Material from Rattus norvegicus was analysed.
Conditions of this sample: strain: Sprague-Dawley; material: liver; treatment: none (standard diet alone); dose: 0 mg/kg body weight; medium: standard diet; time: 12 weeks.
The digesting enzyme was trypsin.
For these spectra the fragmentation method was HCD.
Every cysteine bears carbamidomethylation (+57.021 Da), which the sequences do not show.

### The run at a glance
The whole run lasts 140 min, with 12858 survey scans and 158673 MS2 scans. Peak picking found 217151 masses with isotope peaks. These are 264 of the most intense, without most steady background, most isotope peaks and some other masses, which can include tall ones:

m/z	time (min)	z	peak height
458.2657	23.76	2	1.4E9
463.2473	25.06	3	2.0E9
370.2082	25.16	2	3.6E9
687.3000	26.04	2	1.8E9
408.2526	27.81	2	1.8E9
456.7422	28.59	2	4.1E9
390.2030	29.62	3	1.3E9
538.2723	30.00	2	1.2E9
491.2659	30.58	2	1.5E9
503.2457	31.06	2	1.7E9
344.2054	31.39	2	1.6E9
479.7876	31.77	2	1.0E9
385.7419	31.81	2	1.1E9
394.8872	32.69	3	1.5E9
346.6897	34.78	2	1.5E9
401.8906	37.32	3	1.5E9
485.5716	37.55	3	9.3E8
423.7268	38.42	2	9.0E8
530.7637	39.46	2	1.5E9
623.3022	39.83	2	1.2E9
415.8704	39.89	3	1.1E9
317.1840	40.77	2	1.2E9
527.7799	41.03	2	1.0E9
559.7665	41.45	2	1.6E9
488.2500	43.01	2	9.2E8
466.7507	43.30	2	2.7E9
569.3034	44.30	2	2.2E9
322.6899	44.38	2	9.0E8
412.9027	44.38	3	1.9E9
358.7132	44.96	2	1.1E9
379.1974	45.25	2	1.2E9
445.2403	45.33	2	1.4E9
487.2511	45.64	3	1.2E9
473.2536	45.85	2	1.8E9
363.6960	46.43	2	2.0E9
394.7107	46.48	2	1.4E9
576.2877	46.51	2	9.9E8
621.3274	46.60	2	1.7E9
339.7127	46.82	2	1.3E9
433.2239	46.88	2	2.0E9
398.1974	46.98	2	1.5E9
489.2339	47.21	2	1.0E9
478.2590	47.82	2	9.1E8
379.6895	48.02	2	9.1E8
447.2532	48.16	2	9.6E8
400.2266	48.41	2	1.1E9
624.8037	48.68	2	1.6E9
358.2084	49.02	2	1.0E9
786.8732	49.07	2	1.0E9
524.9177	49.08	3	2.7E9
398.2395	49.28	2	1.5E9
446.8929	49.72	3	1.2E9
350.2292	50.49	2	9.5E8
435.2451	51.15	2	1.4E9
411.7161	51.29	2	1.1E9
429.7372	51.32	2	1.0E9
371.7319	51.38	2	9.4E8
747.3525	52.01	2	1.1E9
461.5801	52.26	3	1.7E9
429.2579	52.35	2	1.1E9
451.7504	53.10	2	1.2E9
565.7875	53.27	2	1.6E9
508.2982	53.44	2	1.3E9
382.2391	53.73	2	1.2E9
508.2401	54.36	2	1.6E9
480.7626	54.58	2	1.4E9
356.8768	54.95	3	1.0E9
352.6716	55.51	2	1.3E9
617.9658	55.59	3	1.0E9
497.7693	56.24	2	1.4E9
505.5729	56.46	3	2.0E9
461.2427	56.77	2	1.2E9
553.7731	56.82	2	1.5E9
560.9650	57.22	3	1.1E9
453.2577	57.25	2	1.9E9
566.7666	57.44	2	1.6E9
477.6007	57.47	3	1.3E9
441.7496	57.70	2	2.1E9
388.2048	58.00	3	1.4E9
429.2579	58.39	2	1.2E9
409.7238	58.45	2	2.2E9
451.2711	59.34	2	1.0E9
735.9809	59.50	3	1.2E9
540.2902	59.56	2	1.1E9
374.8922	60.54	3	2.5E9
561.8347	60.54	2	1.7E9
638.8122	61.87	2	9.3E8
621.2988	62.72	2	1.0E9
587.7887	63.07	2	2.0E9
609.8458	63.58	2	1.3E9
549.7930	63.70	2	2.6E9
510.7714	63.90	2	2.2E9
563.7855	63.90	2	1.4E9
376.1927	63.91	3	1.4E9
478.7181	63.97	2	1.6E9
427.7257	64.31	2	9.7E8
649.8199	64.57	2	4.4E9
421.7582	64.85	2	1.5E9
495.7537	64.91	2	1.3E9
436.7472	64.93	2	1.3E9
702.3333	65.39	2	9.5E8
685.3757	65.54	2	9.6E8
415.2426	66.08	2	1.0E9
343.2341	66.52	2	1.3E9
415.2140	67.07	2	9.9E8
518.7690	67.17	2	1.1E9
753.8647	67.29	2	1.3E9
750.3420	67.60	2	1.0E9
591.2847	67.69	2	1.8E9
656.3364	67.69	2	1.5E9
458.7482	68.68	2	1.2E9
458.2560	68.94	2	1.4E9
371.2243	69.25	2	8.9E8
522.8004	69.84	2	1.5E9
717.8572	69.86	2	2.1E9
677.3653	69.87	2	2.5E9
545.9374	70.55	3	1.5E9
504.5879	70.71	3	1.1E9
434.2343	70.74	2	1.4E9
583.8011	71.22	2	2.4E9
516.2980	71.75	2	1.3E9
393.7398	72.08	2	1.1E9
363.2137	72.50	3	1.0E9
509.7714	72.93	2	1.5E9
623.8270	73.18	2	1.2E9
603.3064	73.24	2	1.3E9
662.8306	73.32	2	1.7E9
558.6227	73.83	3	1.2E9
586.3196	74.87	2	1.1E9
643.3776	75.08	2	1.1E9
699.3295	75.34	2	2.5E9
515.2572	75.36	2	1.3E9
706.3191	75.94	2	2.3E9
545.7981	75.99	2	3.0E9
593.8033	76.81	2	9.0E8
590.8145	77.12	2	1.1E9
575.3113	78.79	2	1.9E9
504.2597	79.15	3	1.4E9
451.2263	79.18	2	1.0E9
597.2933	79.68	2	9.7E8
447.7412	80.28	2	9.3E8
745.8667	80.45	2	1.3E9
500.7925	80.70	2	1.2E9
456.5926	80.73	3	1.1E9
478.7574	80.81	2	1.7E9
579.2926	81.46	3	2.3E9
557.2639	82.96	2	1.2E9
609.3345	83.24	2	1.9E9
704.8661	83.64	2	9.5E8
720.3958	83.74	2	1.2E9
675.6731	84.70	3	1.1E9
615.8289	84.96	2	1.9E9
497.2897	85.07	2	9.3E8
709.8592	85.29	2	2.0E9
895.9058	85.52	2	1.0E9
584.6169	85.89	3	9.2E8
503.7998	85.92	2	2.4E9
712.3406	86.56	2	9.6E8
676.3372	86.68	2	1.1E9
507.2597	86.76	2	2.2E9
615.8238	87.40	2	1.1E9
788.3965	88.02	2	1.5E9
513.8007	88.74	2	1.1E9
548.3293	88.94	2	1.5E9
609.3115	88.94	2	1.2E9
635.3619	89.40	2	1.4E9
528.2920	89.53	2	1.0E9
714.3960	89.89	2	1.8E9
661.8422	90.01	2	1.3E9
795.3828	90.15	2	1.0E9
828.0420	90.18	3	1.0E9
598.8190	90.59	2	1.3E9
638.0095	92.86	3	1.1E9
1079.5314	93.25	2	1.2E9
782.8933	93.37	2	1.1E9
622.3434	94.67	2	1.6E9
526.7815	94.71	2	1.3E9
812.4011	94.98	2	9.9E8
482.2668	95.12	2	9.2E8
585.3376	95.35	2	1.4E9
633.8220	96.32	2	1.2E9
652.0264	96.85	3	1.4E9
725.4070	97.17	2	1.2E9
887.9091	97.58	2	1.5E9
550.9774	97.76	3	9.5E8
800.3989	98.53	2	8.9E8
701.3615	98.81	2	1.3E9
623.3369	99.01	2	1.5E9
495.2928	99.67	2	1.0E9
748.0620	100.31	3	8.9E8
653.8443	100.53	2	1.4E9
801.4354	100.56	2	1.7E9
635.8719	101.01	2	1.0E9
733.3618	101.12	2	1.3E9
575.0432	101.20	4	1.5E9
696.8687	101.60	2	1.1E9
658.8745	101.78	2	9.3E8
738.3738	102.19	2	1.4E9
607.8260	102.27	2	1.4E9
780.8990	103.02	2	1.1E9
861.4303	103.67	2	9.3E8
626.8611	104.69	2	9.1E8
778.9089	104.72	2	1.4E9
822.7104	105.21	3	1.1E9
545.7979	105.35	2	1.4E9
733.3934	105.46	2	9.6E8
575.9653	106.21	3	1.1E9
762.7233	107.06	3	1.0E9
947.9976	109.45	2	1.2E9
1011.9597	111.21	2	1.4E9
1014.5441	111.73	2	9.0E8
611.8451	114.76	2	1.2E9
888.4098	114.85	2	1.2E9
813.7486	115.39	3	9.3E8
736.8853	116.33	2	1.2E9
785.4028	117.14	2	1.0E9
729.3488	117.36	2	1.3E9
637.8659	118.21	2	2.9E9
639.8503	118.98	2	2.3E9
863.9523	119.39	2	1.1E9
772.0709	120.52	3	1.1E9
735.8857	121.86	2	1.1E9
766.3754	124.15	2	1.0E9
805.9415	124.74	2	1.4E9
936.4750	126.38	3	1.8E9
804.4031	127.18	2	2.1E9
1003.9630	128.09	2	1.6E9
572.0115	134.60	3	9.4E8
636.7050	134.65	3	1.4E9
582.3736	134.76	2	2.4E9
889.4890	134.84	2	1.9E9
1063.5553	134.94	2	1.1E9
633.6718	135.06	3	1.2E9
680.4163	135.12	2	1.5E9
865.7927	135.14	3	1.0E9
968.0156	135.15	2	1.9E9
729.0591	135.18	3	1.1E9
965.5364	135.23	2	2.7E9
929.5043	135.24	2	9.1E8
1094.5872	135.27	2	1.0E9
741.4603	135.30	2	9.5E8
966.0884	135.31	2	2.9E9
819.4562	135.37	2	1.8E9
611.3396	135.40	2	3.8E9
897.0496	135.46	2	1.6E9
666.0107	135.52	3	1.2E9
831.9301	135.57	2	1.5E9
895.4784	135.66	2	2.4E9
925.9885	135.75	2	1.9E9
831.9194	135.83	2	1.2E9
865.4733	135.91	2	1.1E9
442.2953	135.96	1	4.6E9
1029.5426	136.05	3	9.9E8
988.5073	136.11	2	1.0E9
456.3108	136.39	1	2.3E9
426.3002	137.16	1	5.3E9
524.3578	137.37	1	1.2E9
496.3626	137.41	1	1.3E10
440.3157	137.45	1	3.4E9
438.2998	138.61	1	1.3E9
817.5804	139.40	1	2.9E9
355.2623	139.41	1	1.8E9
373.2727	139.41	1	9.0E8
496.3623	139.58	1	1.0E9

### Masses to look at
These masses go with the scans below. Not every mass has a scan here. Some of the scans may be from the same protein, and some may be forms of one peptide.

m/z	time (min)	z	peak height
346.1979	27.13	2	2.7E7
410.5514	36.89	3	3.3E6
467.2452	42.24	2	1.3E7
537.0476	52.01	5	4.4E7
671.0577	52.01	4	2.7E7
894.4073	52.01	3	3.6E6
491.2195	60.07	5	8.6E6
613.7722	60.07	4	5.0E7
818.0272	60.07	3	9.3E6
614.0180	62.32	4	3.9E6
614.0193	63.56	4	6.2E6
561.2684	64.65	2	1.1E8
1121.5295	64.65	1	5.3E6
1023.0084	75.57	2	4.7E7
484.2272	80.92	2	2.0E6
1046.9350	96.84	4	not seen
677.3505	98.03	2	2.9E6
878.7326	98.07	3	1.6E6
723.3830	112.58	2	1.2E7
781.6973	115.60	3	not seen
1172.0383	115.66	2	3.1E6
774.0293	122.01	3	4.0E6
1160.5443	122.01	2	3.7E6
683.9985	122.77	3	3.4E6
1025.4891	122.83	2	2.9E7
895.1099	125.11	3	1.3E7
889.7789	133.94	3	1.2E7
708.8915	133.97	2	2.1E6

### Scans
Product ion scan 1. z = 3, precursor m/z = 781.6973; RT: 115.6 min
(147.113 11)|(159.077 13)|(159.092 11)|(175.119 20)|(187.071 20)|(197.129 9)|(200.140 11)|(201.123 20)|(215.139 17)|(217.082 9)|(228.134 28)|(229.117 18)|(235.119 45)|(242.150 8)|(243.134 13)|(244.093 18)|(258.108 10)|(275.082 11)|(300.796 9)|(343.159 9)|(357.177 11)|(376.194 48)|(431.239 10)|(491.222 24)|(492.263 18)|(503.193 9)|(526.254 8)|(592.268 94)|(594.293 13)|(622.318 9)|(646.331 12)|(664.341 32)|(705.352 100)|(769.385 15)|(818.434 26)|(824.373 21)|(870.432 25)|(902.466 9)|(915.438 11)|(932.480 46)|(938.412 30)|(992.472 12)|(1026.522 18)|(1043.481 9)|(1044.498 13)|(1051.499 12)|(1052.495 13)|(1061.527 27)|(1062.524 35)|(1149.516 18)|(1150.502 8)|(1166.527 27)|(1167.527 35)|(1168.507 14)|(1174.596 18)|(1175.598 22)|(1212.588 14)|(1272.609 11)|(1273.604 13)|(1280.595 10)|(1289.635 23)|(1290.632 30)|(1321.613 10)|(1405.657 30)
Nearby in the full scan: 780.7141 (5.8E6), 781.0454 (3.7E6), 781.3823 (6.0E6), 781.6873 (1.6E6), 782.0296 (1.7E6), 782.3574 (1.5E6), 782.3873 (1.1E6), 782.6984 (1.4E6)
Peak identities: y1 = 147.113, W immonium = 159.092, b2 = 242.150, y6-H2O²⁺ = 376.194, y5 = 622.318, y6 = 769.385, y7 = 870.432, y9 = 1026.522, y11 = 1212.588
Interpretation: QLQSWCQEAGEGVTFEFAQK - fairly confident

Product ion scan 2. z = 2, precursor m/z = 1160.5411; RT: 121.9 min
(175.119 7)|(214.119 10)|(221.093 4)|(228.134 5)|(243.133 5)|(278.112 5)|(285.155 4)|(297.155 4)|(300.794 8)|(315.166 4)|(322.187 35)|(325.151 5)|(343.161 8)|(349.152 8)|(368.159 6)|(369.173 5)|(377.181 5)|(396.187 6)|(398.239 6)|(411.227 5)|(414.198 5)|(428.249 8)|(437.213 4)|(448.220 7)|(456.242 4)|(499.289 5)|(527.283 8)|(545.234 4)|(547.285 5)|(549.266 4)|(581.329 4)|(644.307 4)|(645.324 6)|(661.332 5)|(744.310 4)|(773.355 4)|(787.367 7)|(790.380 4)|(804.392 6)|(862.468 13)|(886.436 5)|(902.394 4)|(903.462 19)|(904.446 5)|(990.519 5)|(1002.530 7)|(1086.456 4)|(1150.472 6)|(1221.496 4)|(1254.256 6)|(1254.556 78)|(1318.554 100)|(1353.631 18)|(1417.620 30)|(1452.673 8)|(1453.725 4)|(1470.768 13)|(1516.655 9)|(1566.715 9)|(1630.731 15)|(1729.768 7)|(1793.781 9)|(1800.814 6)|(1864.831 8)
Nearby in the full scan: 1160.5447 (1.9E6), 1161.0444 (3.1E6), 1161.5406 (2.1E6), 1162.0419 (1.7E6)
Peak identities: y1 = 175.119, internal NV = 214.119, internal GVA = 228.134, b2 = 243.133, internal YN = 278.112, internal GGVA = 285.155, y2 = 322.187, internal EGGV = 343.161, internal AYN = 349.152, internal YNV = 377.181, a5 = 428.249, y3 = 437.213, internal VAYN = 448.220, b5 = 456.242, a6 = 499.289, b6 = 527.283, y5 = 744.310, b8-NH3 = 787.367, b8 = 804.392, b9-NH3 = 886.436, y7 = 902.394, b9 = 903.462, b10 = 1002.530, y9 = 1150.472, y10 = 1221.496, y11-CH4SO = 1254.556, y11 = 1318.554, y12 = 1417.620, y14 = 1630.731, y15 = 1793.781, y16 = 1864.831
Interpretation: LEGGVAYNVVPATM[Oxidation]SACFDFR - confident

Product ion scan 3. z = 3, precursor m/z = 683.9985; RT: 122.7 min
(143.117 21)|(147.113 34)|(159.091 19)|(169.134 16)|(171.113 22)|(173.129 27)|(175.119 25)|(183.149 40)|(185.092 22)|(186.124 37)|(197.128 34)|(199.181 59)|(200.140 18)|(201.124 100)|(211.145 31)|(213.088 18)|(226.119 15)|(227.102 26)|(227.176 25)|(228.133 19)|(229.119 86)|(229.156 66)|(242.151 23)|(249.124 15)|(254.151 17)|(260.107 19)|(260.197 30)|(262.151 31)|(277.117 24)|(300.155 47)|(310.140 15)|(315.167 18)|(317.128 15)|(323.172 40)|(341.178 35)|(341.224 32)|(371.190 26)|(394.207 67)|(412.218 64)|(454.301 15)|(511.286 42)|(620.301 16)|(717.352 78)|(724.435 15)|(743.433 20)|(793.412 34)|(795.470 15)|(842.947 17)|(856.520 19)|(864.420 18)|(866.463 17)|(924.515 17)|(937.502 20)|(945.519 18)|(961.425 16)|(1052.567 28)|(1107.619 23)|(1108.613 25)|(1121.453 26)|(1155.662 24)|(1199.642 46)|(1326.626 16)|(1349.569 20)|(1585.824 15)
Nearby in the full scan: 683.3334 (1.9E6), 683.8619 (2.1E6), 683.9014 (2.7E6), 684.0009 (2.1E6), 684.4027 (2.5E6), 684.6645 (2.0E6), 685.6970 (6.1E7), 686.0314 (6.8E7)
Peak identities: y1 = 175.119, b2-CH4SO = 213.088, y2 = 262.151, y6 = 620.301, y7 = 717.352, y8 = 864.420
Interpretation: EM[Oxidation]NLTLEPEIFPAATDSR - fairly confident

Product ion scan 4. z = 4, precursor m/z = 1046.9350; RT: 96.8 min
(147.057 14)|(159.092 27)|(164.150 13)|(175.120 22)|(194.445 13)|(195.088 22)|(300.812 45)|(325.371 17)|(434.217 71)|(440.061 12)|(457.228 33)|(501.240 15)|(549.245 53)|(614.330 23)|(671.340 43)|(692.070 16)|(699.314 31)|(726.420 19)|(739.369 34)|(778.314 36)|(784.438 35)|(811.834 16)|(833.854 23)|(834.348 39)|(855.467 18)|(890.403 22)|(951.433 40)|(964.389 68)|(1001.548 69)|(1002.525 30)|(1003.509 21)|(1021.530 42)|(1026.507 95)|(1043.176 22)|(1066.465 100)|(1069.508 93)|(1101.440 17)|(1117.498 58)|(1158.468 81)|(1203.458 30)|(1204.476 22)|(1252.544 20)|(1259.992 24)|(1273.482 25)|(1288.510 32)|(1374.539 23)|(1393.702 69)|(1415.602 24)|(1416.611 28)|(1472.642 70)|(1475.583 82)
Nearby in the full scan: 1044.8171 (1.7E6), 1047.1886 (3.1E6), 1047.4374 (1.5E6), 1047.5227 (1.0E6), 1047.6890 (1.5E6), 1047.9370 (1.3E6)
Peak identities: W immonium = 159.092, y1 = 175.120, internal GH = 195.088, y3 = 434.217, b3 = 457.228, y4 = 549.245, b11-H2O²⁺ = 699.314, b6 = 739.369, y6 = 778.314, y13²⁺ = 811.834, b14²⁺ = 833.854, b14²⁺ 13C = 834.348, b15²⁺ = 890.403, b8 = 951.433, y7 = 964.389, b9 = 1066.465, y8 = 1101.440, y9 = 1158.468, y21²⁺ = 1203.458, b22-H2O²⁺ = 1204.476, b10 = 1252.544, y22²⁺ = 1259.992, y10 = 1273.482, y23²⁺ = 1288.510, y11 = 1374.539, b11 = 1415.602, b11 13C = 1416.611, b12 = 1472.642, y12 = 1475.583
Interpretation: NWRPGQPDDWYGHGLGGGEDCAHFTTDGHWNDDVCR - confident

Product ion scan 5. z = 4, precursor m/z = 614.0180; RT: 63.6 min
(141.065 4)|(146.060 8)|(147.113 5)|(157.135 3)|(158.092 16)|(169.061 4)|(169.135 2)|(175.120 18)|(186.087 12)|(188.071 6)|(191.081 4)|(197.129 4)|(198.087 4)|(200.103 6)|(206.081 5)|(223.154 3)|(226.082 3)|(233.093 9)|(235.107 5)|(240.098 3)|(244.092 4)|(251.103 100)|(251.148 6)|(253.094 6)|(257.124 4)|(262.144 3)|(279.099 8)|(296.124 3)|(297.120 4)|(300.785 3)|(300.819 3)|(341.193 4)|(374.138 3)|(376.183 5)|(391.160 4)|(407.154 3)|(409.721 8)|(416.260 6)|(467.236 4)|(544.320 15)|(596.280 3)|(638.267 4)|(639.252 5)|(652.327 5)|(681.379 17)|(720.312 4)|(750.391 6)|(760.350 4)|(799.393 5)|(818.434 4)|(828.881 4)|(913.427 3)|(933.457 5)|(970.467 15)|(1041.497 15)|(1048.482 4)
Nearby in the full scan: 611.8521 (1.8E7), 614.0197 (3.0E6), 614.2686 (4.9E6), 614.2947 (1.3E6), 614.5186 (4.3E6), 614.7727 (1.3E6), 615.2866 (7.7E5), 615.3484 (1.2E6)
Peak identities: y1-NH3 = 158.092, y1 = 175.120, internal HL-CO = 223.154, internal QD = 244.092, a2 = 251.103, internal HL = 251.148, internal DH = 253.094, b2 = 279.099, y5²⁺ = 341.193, internal QDF = 391.160, b3 = 407.154, y6²⁺ = 409.721, y3 = 416.260, y7²⁺ = 467.236, y4 = 544.320, y5 = 681.379, y12²⁺ = 760.350, y6 = 818.434, y13²⁺ = 828.881, y7 = 933.457, y8 = 1048.482
Interpretation: DYQDFQHLDNEN[Deamidated]DHHQLQR - leaning; DYQDFQHLDN[Deamidated]ENDHHQLQR - doubtful
These differ only in where the modification sits.

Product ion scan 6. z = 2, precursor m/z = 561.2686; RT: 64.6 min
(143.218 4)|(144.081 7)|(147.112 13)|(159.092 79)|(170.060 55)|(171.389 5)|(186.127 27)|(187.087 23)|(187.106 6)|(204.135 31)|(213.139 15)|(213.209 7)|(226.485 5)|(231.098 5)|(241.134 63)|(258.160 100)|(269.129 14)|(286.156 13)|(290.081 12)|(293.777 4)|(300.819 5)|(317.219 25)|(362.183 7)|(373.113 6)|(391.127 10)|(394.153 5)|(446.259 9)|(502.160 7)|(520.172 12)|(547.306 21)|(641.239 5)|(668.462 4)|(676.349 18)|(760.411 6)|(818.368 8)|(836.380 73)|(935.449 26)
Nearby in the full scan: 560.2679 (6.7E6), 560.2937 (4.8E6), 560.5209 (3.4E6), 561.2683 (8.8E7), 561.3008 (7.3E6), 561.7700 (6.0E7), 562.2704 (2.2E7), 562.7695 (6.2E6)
Peak identities: y1 = 147.112, W immonium = 159.092, y2-NH3 = 187.106, y2 = 204.135, internal ET = 231.098, a2 = 258.160, b2 = 286.156, internal CE = 290.081, y3 = 317.219, internal CET = 391.127, y4 = 446.259, internal CETE = 520.172, y5 = 547.306, y6 = 676.349, y7-H2O = 818.368, y7 = 836.380, y8 = 935.449
Interpretation: WVCETELGK - confident

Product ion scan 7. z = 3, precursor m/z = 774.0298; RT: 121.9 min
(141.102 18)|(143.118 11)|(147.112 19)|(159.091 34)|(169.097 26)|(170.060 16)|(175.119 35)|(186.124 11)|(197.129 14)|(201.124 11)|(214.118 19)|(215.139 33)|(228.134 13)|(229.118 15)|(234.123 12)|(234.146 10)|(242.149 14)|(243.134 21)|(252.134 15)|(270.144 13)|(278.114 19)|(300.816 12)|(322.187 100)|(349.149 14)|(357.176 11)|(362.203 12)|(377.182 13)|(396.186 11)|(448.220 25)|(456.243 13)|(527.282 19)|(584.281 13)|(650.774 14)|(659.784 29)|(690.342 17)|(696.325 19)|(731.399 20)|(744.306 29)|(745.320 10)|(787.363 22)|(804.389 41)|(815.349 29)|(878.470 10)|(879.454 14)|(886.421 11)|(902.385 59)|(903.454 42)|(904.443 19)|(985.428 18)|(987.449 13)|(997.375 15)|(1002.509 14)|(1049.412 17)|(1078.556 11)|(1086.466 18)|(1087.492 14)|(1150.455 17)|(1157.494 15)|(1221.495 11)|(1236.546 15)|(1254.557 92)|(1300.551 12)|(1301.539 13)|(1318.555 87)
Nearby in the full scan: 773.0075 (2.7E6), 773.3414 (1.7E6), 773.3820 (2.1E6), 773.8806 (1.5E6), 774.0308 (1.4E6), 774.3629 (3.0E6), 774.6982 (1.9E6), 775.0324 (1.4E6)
The same neutral mass as scan 2, in a different charge state and at about the same time. The peaks in common include scan 2's b10, y1, y2, y5, y7, y9, y10 and y11.
Peak identities: internal PA-CO = 141.102, internal PA = 169.097, y1 = 175.119, internal NV-CO = 186.124, internal VP = 197.129, internal NV = 214.118, a2 = 215.139, internal GVA = 228.134, b2 = 243.134, internal PAT-H2O = 252.134, internal PAT = 270.144, internal YN = 278.114, y2 = 322.187, internal AYN = 349.149, b4 = 357.176, internal YNV = 377.182, internal VAYN = 448.220, b5 = 456.243, b6 = 527.282, y4 = 584.281, y11-H2O²⁺ = 650.774, y11²⁺ = 659.784, b7 = 690.342, y5 = 744.306, b8-NH3 = 787.363, b8 = 804.389, y6 = 815.349, b9-NH3 = 886.421, y7 = 902.385, b9 = 903.454, b10 = 1002.509, y8 = 1049.412, y9-CH4SO = 1086.466, y9 = 1150.455, y10 = 1221.495, y11-CH4SO = 1254.557, y11-H2O = 1300.551, y11-NH3 = 1301.539, y11 = 1318.555
Interpretation: LEGGVAYNVVPATM[Oxidation]SACFDFR - confident

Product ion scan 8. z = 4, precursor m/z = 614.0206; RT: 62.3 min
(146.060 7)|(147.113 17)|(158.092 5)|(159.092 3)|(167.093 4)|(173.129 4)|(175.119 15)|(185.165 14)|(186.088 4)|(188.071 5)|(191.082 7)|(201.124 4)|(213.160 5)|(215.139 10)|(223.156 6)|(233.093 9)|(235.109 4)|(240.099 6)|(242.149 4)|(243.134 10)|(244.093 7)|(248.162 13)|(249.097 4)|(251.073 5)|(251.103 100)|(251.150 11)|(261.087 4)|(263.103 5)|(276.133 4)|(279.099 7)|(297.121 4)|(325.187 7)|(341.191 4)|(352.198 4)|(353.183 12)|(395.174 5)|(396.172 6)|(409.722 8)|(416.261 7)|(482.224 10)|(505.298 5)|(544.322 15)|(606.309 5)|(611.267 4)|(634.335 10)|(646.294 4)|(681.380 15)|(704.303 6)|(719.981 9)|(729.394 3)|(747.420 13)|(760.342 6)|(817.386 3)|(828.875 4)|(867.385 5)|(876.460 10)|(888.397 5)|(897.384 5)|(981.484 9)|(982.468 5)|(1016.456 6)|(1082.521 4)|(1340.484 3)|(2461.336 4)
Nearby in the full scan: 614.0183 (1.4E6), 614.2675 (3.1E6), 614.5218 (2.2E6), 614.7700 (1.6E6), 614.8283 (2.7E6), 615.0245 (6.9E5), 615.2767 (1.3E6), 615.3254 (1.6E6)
Peak identities: y1-NH3 = 158.092, y1 = 175.119, a2 = 251.103, b2-H2O = 261.087, b2 = 279.099, y5²⁺ = 341.191, y6²⁺ = 409.722, y3 = 416.261, y4 = 544.322, y10²⁺ = 646.294, y5 = 681.380, y12²⁺ = 760.342, y13²⁺ = 828.875
Interpretation: DYQDFQHLDN[Deamidated]ENDHHQLQR - tentative; DYQDFQHLDNEN[Deamidated]DHHQLQR - tentative
These differ only in where the modification sits.

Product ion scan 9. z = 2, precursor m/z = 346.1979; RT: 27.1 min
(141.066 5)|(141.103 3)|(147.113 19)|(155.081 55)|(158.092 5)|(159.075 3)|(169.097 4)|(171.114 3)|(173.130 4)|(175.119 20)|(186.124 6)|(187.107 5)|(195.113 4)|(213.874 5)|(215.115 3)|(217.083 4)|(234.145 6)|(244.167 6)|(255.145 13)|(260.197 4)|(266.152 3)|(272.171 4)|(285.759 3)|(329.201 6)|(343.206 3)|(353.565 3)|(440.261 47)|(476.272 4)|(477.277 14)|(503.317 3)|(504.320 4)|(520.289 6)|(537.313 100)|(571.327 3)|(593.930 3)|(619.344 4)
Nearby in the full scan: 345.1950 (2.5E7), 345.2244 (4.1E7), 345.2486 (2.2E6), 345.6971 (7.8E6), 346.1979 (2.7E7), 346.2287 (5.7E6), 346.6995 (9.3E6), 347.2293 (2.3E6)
Peak identities: internal PA-CO = 141.103, b2 = 155.081, y1-NH3 = 158.092, internal PA = 169.097, y1 = 175.119, internal PP = 195.113, y2-NH3 = 255.145, y2 = 272.171, y3 = 343.206, y4 = 440.261, y5-NH3 = 520.289, y5 = 537.313
Interpretation: GPPPAPR - confident

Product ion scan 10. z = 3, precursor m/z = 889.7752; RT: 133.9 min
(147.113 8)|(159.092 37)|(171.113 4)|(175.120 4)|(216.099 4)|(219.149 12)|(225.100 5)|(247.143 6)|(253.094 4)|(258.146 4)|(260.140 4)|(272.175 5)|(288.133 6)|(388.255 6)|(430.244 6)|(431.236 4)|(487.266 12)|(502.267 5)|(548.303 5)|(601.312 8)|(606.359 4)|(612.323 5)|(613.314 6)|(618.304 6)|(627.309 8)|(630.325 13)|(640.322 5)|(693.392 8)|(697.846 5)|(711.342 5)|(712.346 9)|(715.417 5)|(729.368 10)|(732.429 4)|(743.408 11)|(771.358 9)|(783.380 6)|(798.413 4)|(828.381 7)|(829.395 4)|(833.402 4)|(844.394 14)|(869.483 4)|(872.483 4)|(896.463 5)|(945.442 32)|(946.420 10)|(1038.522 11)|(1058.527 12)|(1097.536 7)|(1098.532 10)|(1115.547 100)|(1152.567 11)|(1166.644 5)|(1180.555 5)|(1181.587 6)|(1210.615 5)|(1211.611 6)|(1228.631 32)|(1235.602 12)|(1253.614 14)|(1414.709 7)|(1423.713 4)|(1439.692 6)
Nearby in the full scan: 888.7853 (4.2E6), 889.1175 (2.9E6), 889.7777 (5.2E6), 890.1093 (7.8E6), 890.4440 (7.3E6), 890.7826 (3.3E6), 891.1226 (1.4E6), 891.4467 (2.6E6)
Peak identities: y1 = 147.113, W immonium = 159.092, internal IG = 171.113, internal NT = 216.099, a2 = 219.149, b2 = 247.143, internal TW-CO = 260.140, internal TW = 288.133, y3 = 430.244, y4 = 487.266, y5 = 601.312, a5 = 612.323, b11-H2O²⁺ = 618.304, b11²⁺ = 627.309, b5 = 640.322, b12-H2O²⁺ = 711.342, y6-NH3 = 712.346, y6 = 729.368, b6 = 771.358, b7 = 828.381, y7 = 844.394, y8 = 945.442, b9 = 1038.522, y9 = 1058.527, y10-H2O = 1097.536, y10-NH3 = 1098.532, y10 = 1115.547, b10 = 1152.567, y11-H2O = 1210.615, y11-NH3 = 1211.611, y11 = 1228.631, b11-H2O = 1235.602, b11 = 1253.614, y12 = 1414.709, b12 = 1439.692
Interpretation: FVQQHMGPLNTWIGLTDQNGPWK - confident

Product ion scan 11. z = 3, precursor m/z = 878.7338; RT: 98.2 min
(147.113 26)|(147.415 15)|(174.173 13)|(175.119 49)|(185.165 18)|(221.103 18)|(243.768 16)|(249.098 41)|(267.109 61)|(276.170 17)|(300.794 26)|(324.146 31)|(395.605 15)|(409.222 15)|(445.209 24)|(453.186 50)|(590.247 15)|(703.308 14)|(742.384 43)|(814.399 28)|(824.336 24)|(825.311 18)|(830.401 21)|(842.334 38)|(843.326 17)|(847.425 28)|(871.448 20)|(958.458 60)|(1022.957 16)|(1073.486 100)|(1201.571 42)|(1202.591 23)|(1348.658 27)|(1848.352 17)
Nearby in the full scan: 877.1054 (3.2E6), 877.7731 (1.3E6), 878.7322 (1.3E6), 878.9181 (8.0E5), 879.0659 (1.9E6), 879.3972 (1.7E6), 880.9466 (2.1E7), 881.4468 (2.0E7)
Peak identities: y1 = 175.119, b2-H2O = 249.098, b2 = 267.109, internal FK = 276.170, internal HW = 324.146, y3 = 409.222, internal PFEA = 445.209, b3 = 453.186, b4 = 590.247, y6 = 742.384, b6-H2O = 824.336, b6 = 842.334, y7 = 871.448, y8 = 958.458, y17²⁺ = 1022.957, y9 = 1073.486, y10 = 1201.571, y11 = 1348.658
Interpretation: EHWHHDPFEAFKDSEGYIYAR - confident

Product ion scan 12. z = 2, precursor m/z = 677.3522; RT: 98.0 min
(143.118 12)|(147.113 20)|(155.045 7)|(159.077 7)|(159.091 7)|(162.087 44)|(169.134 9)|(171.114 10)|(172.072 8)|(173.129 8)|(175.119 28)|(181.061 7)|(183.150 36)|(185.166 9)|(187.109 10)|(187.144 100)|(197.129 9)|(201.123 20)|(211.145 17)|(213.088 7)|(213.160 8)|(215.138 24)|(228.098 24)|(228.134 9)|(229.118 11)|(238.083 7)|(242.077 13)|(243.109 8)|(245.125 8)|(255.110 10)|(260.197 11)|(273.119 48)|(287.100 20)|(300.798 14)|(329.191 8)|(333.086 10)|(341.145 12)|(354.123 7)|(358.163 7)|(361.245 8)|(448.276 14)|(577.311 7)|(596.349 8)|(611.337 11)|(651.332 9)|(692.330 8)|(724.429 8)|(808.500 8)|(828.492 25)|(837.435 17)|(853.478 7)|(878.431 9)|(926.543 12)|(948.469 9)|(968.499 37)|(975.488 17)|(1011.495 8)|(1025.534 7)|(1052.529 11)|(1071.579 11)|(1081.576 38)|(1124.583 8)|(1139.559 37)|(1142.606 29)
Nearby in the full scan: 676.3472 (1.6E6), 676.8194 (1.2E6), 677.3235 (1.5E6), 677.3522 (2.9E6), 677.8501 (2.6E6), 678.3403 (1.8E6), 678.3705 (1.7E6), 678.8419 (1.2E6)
Peak identities: y1 = 147.113, a2 = 187.144, b2-H2O = 197.129, b2 = 215.138, y2 = 260.197, y5 = 651.332, y7 = 837.435, y8-NH3 = 948.469, y9 = 1052.529, y10 = 1139.559
Interpretation: TLSSQSVDEFLK - confident

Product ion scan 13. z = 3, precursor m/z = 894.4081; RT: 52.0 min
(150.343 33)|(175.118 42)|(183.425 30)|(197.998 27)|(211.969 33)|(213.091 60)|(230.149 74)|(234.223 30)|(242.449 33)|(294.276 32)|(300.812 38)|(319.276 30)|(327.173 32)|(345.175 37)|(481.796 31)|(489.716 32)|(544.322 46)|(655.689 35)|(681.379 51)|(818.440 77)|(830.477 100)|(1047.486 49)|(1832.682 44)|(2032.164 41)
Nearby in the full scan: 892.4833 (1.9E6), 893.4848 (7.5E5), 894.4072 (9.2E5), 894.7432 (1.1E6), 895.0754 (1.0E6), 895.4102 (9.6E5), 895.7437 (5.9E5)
Peak identities: y1 = 175.118, b2 = 230.149, b3-H2O = 327.173, b3 = 345.175, y4 = 544.322, y5 = 681.379, y6 = 818.440
Interpretation: TKDYQDFQHLDNENDHHQLQR - fairly confident

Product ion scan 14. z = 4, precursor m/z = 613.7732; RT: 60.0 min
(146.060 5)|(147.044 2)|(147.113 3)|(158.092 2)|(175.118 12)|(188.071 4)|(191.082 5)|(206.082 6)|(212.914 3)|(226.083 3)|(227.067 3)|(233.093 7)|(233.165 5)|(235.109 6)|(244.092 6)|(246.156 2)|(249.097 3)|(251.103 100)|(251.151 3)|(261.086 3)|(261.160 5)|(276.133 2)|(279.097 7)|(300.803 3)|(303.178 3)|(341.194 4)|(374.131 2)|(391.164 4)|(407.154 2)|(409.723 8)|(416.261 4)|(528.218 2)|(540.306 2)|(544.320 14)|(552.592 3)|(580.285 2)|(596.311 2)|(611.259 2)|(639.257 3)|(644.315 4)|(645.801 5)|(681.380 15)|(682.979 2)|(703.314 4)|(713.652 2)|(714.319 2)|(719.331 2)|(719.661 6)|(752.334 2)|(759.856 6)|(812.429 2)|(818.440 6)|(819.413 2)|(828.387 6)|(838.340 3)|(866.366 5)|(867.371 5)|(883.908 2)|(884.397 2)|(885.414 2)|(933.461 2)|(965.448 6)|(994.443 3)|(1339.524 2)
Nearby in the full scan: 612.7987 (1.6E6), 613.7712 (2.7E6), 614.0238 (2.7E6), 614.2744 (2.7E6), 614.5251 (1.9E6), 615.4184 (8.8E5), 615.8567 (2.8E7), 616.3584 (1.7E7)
Relative to scan 13, this peptide measures about 229.14 Da lighter. Shared peaks include that scan's y1, y4, y5 and y6.
Peak identities: y1-NH3 = 158.092, y1 = 175.118, internal QD = 244.092, a2 = 251.103, internal HL = 251.151, b2-H2O = 261.086, internal FQ = 276.133, b2 = 279.097, y2 = 303.178, y5²⁺ = 341.194, internal QDF = 391.164, b3 = 407.154, y6²⁺ = 409.723, y3 = 416.261, internal DFQH = 528.218, y4 = 544.320, y13³⁺ = 552.592, y10²⁺ = 645.801, y5 = 681.380, y11²⁺ = 703.314, y12²⁺ = 759.856, y6 = 818.440, y13²⁺ = 828.387, y14-NH3²⁺ = 883.908, y7 = 933.461
Interpretation: DYQDFQHLDNENDHHQLQR - confident

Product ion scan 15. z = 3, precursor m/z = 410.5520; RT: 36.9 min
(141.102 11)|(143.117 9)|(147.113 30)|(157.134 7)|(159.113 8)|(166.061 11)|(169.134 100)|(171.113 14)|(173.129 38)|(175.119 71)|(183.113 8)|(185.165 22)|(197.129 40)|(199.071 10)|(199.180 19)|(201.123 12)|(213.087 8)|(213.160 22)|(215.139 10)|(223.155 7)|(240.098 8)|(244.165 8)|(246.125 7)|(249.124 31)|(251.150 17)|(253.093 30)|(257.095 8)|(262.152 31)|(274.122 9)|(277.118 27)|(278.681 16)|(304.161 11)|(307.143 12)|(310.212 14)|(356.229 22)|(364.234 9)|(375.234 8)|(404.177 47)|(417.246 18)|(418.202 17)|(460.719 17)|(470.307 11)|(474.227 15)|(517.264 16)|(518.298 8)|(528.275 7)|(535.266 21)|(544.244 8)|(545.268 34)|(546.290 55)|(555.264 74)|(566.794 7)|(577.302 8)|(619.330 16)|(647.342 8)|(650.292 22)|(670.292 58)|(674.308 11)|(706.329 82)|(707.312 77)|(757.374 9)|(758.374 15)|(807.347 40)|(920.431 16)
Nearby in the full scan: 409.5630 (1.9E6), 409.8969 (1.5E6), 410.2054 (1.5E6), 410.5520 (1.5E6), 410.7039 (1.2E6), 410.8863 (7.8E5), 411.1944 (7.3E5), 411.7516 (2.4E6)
Peak identities: a2 = 169.134, y1 = 175.119, b2 = 197.129, y2 = 304.161, b3 = 310.212, internal LLH = 364.234, y6²⁺ = 404.177, y3 = 418.202, y7²⁺ = 460.719, y8²⁺ = 517.264, y4 = 555.264, y9²⁺ = 566.794, y5 = 670.292, y6 = 807.347, y7 = 920.431
Interpretation: PVLLHDHNER - confident

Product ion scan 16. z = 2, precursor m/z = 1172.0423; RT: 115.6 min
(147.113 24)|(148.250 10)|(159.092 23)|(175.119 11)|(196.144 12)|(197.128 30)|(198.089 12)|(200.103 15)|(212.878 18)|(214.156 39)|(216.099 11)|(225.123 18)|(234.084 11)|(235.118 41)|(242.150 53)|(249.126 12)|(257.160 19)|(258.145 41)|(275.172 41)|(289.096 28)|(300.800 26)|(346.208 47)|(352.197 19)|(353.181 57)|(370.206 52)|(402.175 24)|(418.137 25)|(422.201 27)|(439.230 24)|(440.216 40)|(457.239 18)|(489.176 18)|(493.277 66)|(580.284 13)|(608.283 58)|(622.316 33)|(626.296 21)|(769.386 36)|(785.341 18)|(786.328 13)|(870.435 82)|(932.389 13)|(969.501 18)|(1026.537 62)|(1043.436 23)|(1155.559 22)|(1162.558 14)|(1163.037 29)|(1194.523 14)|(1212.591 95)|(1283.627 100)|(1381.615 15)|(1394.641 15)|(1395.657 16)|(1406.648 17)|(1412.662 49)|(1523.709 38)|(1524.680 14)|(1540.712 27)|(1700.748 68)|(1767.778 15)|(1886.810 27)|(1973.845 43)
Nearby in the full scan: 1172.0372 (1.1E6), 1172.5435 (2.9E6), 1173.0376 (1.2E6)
The same neutral mass as scan 1, in a different charge state and at about the same time. Shared peaks include scan 1's b2, y1, y5, y6, y7, y9 and y11.
Peak identities: y1 = 147.113, W immonium = 159.092, internal QS-H2O = 198.089, internal AQ = 200.103, a2 = 214.156, internal QS = 216.099, b2-NH3 = 225.123, b2 = 242.150, y2-H2O = 257.160, y2-NH3 = 258.145, y2 = 275.172, internal CQ = 289.096, y3 = 346.208, b3-H2O = 352.197, b3-NH3 = 353.181, b3 = 370.206, internal QSW = 402.175, internal CQE = 418.137, b4-H2O = 439.230, b4-NH3 = 440.216, b4 = 457.239, internal CQEA = 489.176, y4 = 493.277, y5 = 622.316, b5-NH3 = 626.296, y6 = 769.386, b6-H2O = 785.341, b6-NH3 = 786.328, y7 = 870.435, y8 = 969.501, y9 = 1026.537, b8-NH3 = 1043.436, y10 = 1155.559, precursor-H2O²⁺ = 1163.037, y11 = 1212.591, y12 = 1283.627, y13-H2O = 1394.641, y13-NH3 = 1395.657, y13 = 1412.662, y14-NH3 = 1523.709, y14 = 1540.712, y15 = 1700.748, y16 = 1886.810, y17 = 1973.845
Interpretation: QLQSWCQEAGEGVTFEFAQK - confident

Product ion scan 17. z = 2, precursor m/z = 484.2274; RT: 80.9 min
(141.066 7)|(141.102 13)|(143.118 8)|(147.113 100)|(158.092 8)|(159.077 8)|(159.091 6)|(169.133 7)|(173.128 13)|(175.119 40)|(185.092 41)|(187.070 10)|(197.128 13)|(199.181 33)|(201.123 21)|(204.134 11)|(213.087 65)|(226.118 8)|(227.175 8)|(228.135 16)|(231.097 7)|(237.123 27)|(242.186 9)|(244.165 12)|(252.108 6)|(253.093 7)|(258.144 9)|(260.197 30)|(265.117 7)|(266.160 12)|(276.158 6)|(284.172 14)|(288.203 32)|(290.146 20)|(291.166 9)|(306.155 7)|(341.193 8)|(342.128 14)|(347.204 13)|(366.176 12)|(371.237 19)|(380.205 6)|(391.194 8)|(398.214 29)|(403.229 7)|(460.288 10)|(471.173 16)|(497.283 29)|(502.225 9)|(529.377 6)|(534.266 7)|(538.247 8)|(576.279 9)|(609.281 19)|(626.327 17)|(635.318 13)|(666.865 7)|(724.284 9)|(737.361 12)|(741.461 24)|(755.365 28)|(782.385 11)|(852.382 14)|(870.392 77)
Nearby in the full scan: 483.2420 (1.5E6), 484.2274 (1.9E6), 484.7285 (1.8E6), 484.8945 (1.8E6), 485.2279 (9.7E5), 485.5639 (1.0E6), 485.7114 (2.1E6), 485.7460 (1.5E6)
Peak identities: y1 = 147.113, a2 = 185.092, b2 = 213.087, internal GGH = 252.108, y2-H2O = 266.160, y2 = 284.172, y3 = 341.193, b3 = 342.128, y4-H2O = 380.205, y4 = 398.214, b4 = 471.173, y5 = 497.283, y6 = 626.327, y7-H2O = 737.361, y7 = 755.365, y8-H2O = 852.382, y8 = 870.392
Interpretation: PDEEVGGHK - confident

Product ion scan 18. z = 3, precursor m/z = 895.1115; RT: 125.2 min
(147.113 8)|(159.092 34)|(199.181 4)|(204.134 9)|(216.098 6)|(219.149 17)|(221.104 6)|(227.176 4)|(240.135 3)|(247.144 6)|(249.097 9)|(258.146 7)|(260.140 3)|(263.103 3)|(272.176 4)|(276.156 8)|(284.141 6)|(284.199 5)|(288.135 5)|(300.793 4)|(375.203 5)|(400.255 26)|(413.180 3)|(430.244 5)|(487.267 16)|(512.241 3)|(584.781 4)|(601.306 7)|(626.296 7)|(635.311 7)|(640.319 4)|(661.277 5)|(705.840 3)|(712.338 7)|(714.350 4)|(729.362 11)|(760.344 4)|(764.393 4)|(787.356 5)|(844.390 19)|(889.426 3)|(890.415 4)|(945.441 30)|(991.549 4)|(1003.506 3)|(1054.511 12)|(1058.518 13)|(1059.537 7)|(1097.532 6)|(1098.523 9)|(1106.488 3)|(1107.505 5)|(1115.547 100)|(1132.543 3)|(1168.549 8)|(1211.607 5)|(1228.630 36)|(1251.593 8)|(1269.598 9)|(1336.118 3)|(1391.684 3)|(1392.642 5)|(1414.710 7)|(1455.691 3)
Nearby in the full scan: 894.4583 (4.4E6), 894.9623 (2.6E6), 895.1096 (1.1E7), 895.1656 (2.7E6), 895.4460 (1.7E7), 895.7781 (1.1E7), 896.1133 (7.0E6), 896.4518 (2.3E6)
Relative to scan 10, the neutral mass is about 16.01 Da heavier. Recurring here: scan 10's y4, y5, y6, y8, y9, y10, y11 and y12. Moved by the same mass, divided by the ion's charge: that scan's b6 to 787.356, b9 to 1054.511, b10 to 1168.549, b11 to 1269.598, b11²⁺ to 635.311.
Peak identities: y1 = 147.113, W immonium = 159.092, internal NT = 216.098, a2 = 219.149, b2 = 247.144, internal TW-CO = 260.140, internal PW = 284.141, internal IGL = 284.199, internal TW = 288.135, b3 = 375.203, y3 = 430.244, y4 = 487.267, b10²⁺ = 584.781, y5 = 601.306, b11-H2O²⁺ = 626.296, b11²⁺ = 635.311, b5 = 640.319, y6-NH3 = 712.338, y6 = 729.362, b6 = 787.356, precursor-NH3³⁺ = 889.426, y8 = 945.441, b9 = 1054.511, y9 = 1058.518, y10-H2O = 1097.532, y10-NH3 = 1098.523, y10 = 1115.547, b10 = 1168.549, y11-NH3 = 1211.607, y11 = 1228.630, b11-H2O = 1251.593, b11 = 1269.598, b12-CH4SO = 1391.684, y12 = 1414.710, b12 = 1455.691
Interpretation: FVQQHM[Oxidation]GPLNTWIGLTDQNGPWK - confident

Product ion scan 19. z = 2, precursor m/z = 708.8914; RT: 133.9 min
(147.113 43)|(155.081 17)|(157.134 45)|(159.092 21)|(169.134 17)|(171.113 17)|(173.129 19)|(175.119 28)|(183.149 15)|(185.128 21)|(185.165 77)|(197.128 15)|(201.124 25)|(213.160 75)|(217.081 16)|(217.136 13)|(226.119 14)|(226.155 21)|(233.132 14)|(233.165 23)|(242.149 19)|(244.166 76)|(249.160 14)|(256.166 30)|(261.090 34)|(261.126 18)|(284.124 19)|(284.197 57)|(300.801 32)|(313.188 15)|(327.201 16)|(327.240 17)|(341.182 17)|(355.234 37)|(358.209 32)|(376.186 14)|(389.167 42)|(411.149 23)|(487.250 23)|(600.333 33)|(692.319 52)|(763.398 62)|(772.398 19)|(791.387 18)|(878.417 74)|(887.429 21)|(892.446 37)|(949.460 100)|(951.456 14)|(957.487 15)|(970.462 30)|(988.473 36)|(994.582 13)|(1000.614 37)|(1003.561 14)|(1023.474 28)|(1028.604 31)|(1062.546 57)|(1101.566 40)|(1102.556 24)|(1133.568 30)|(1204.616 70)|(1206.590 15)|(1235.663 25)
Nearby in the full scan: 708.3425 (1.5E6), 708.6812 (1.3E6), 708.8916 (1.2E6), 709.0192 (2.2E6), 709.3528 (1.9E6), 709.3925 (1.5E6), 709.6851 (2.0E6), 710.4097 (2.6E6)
Peak identities: a2 = 185.165, b2 = 213.160, internal VAA = 242.149, internal AAL = 256.166, b3 = 284.197, internal AALA = 327.201, a4 = 327.240, b4 = 355.234, y4 = 411.149, y7 = 692.319, y8 = 791.387, y9 = 878.417, y10 = 949.460, y11 = 1062.546, y12 = 1133.568, y13 = 1204.616
Interpretation: LVAALASVPALPGES with a sodium ion in place of a proton (+21.982 Da) (unlocalised) - fairly confident

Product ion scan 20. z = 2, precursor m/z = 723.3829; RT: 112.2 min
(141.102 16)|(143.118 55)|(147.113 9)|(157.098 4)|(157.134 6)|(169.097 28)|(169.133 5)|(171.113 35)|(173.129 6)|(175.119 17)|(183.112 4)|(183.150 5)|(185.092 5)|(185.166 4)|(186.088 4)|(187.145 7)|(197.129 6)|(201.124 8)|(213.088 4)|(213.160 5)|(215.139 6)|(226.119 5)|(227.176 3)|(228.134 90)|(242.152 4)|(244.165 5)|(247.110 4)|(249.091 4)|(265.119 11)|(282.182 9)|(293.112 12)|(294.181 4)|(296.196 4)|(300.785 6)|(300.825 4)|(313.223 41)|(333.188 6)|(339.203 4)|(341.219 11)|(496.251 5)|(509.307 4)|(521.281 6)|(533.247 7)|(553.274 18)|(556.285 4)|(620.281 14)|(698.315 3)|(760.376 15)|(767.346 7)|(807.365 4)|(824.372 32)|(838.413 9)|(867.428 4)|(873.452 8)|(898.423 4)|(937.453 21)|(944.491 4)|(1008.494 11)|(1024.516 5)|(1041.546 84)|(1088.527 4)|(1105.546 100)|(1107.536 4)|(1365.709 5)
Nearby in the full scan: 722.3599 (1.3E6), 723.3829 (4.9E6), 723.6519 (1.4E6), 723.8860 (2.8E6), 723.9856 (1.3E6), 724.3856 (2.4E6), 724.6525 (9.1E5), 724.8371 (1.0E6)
Peak identities: internal PA-CO = 141.102, a2 = 143.118, internal VG = 157.098, internal PA = 169.097, b2 = 171.113, y1 = 175.119, internal SP = 185.092, b3 = 228.134, internal ALG = 242.152, internal IPA = 282.182, a4 = 313.223, internal GIPA = 339.203, b4 = 341.219, b6 = 509.307, y10-CH4SO²⁺ = 521.281, y4 = 533.247, y10²⁺ = 553.274, y5-CH4SO = 556.285, y5 = 620.281, y7-CH4SO = 760.376, y6 = 767.346, y7 = 824.372, y8-CH4SO = 873.452, y8 = 937.453, y9-CH4SO = 944.491, y9 = 1008.494, y10-CH4SO = 1041.546, y10-NH3 = 1088.527, y10 = 1105.546
Interpretation: AVGIPALGFSPM[Oxidation]NR - confident

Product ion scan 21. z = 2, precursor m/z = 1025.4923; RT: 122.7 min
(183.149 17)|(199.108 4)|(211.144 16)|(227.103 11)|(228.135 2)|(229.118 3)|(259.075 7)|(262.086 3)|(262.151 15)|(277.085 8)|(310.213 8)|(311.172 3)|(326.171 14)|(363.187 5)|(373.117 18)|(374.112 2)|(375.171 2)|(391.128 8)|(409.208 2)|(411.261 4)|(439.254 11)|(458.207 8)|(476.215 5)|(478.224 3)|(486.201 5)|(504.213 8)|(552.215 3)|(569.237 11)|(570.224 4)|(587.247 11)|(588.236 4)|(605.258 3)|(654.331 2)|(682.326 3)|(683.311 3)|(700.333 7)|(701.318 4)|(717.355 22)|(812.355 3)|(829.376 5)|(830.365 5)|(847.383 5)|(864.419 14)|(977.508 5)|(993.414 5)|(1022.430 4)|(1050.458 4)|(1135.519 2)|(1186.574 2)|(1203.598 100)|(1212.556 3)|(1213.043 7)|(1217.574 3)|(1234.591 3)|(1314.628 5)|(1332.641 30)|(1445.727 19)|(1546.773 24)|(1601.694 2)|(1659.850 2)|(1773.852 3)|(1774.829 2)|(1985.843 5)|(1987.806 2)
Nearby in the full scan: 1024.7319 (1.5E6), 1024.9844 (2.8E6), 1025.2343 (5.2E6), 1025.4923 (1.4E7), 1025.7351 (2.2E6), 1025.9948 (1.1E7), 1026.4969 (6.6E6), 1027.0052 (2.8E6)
The same neutral mass as scan 3, at another charge and at about the same time. The peaks in common include scan 3's y2, y7 and y8.
Peak identities: internal EP-CO = 199.108, internal EP = 227.103, internal NL = 228.135, b2-H2O = 259.075, internal M[Oxidation]N = 262.086, y2 = 262.151, b2 = 277.085, b3-H2O = 373.117, internal M[Oxidation]NL = 375.171, b3 = 391.128, a4 = 476.215, y4 = 478.224, b4-H2O = 486.201, b4 = 504.213, b5-H2O = 587.247, b5-NH3 = 588.236, b5 = 605.258, b6-H2O = 700.333, b6-NH3 = 701.318, y7 = 717.355, b7-H2O = 829.376, b7-NH3 = 830.365, b7 = 847.383, y8 = 864.419, y9 = 977.508, b10 = 1186.574, y11 = 1203.598, y12-H2O = 1314.628, y12 = 1332.641, y13 = 1445.727, y14 = 1546.773, y15 = 1659.850
Interpretation: EM[Oxidation]NLTLEPEIFPAATDSR - confident

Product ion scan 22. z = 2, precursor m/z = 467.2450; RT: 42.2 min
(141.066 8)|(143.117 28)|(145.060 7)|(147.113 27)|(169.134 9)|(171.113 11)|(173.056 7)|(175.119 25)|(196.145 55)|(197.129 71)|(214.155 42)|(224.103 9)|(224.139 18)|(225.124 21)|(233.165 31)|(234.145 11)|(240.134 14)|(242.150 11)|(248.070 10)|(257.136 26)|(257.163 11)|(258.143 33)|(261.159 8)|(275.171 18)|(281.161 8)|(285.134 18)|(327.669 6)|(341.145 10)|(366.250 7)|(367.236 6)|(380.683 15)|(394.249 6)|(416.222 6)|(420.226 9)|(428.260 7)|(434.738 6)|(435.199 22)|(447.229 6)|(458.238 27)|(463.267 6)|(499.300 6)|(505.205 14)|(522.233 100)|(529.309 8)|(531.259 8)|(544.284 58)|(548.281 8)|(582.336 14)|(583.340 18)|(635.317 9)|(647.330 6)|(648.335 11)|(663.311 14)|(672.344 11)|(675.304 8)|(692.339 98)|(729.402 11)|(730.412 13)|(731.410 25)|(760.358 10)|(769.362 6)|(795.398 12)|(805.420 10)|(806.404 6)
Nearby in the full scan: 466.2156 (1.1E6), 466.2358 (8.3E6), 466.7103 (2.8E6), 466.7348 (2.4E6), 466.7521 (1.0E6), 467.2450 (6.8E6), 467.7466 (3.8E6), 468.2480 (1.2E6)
Peak identities: internal LG-CO = 143.117, y1 = 147.113, internal LG = 171.113, a2 = 214.155, b2-H2O = 224.139, b2-NH3 = 225.124, b2 = 242.150, internal SC = 248.070, y2-H2O = 257.163, y2-NH3 = 258.143, y2 = 275.171, b3-H2O = 281.161, y3 = 435.199, precursor-H2O²⁺ = 458.238, y4-NH3 = 505.205, y4 = 522.233, y5 = 635.317, y6 = 692.339, b7-H2O = 769.362, y7 = 805.420
Interpretation: QLGLSCQK - confident

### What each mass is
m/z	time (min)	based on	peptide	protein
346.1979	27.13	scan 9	GPPPAPR	Asgr1
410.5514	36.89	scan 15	PVLLHDHNER	Acy1a (or a close relative)
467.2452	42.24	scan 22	QLGLSCQK	Acy1a
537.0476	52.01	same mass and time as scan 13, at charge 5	TKDYQDFQHLDNENDHHQLQR	Asgr1
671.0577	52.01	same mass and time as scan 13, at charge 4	TKDYQDFQHLDNENDHHQLQR	Asgr1
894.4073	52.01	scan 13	TKDYQDFQHLDNENDHHQLQR	Asgr1
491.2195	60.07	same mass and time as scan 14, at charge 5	DYQDFQHLDNENDHHQLQR	Asgr1
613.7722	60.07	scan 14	DYQDFQHLDNENDHHQLQR	Asgr1
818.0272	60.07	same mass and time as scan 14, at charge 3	DYQDFQHLDNENDHHQLQR	Asgr1
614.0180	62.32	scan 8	DYQDFQHLDN[Deamidated]ENDHHQLQR (site uncertain)	Asgr1
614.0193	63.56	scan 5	DYQDFQHLDNEN[Deamidated]DHHQLQR (site uncertain)	Asgr1
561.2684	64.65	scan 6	WVCETELGK	Asgr1
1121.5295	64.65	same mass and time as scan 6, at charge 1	WVCETELGK	Asgr1
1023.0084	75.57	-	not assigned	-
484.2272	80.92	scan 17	PDEEVGGHK	Acy1a
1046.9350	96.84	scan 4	NWRPGQPDDWYGHGLGGGEDCAHFTTDGHWNDDVCR	Asgr1
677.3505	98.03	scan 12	TLSSQSVDEFLK	Cyp4f17
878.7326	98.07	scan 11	EHWHHDPFEAFKDSEGYIYAR	Acy1a
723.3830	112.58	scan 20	AVGIPALGFSPM[Oxidation]NR	Acy1a (or a close relative)
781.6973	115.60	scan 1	QLQSWCQEAGEGVTFEFAQK	Acy1a (or a close relative)
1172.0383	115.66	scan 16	QLQSWCQEAGEGVTFEFAQK	Acy1a (or a close relative)
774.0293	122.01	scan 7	LEGGVAYNVVPATM[Oxidation]SACFDFR	Acy1a (or a close relative)
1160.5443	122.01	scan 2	LEGGVAYNVVPATM[Oxidation]SACFDFR	Acy1a (or a close relative)
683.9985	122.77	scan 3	EM[Oxidation]NLTLEPEIFPAATDSR	Acy1a
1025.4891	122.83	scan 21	EM[Oxidation]NLTLEPEIFPAATDSR	Acy1a
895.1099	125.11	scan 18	FVQQHM[Oxidation]GPLNTWIGLTDQNGPWK	Asgr1
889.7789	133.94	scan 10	FVQQHMGPLNTWIGLTDQNGPWK	Asgr1
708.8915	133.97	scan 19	LVAALASVPALPGES plus a sodium ion in place of a proton (+21.982 Da), site not determined	Acy1a (or a close relative)

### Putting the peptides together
- Scans 1, 2, 3, 7, 11, 15, 16, 17, 19, 20, 21 and 22: 9 peptides of Aminoacylase-1A (Acy1a, Q6AYS7). These scans cover residues 44-51, 89-109, 145-153, 256-276, 289-308, 333-350, 354-367, 369-378 and 394-408 of its 408 residues. 5 of the peptides could also come from a close relative.
- Scans 4, 5, 6, 8, 9, 10, 13, 14 and 18: 6 peptides of Asialoglycoprotein receptor 1 (Asgr1, P02706). These scans cover residues 2-29, 199-221, 234-269 and 274-282 of its 284 residues.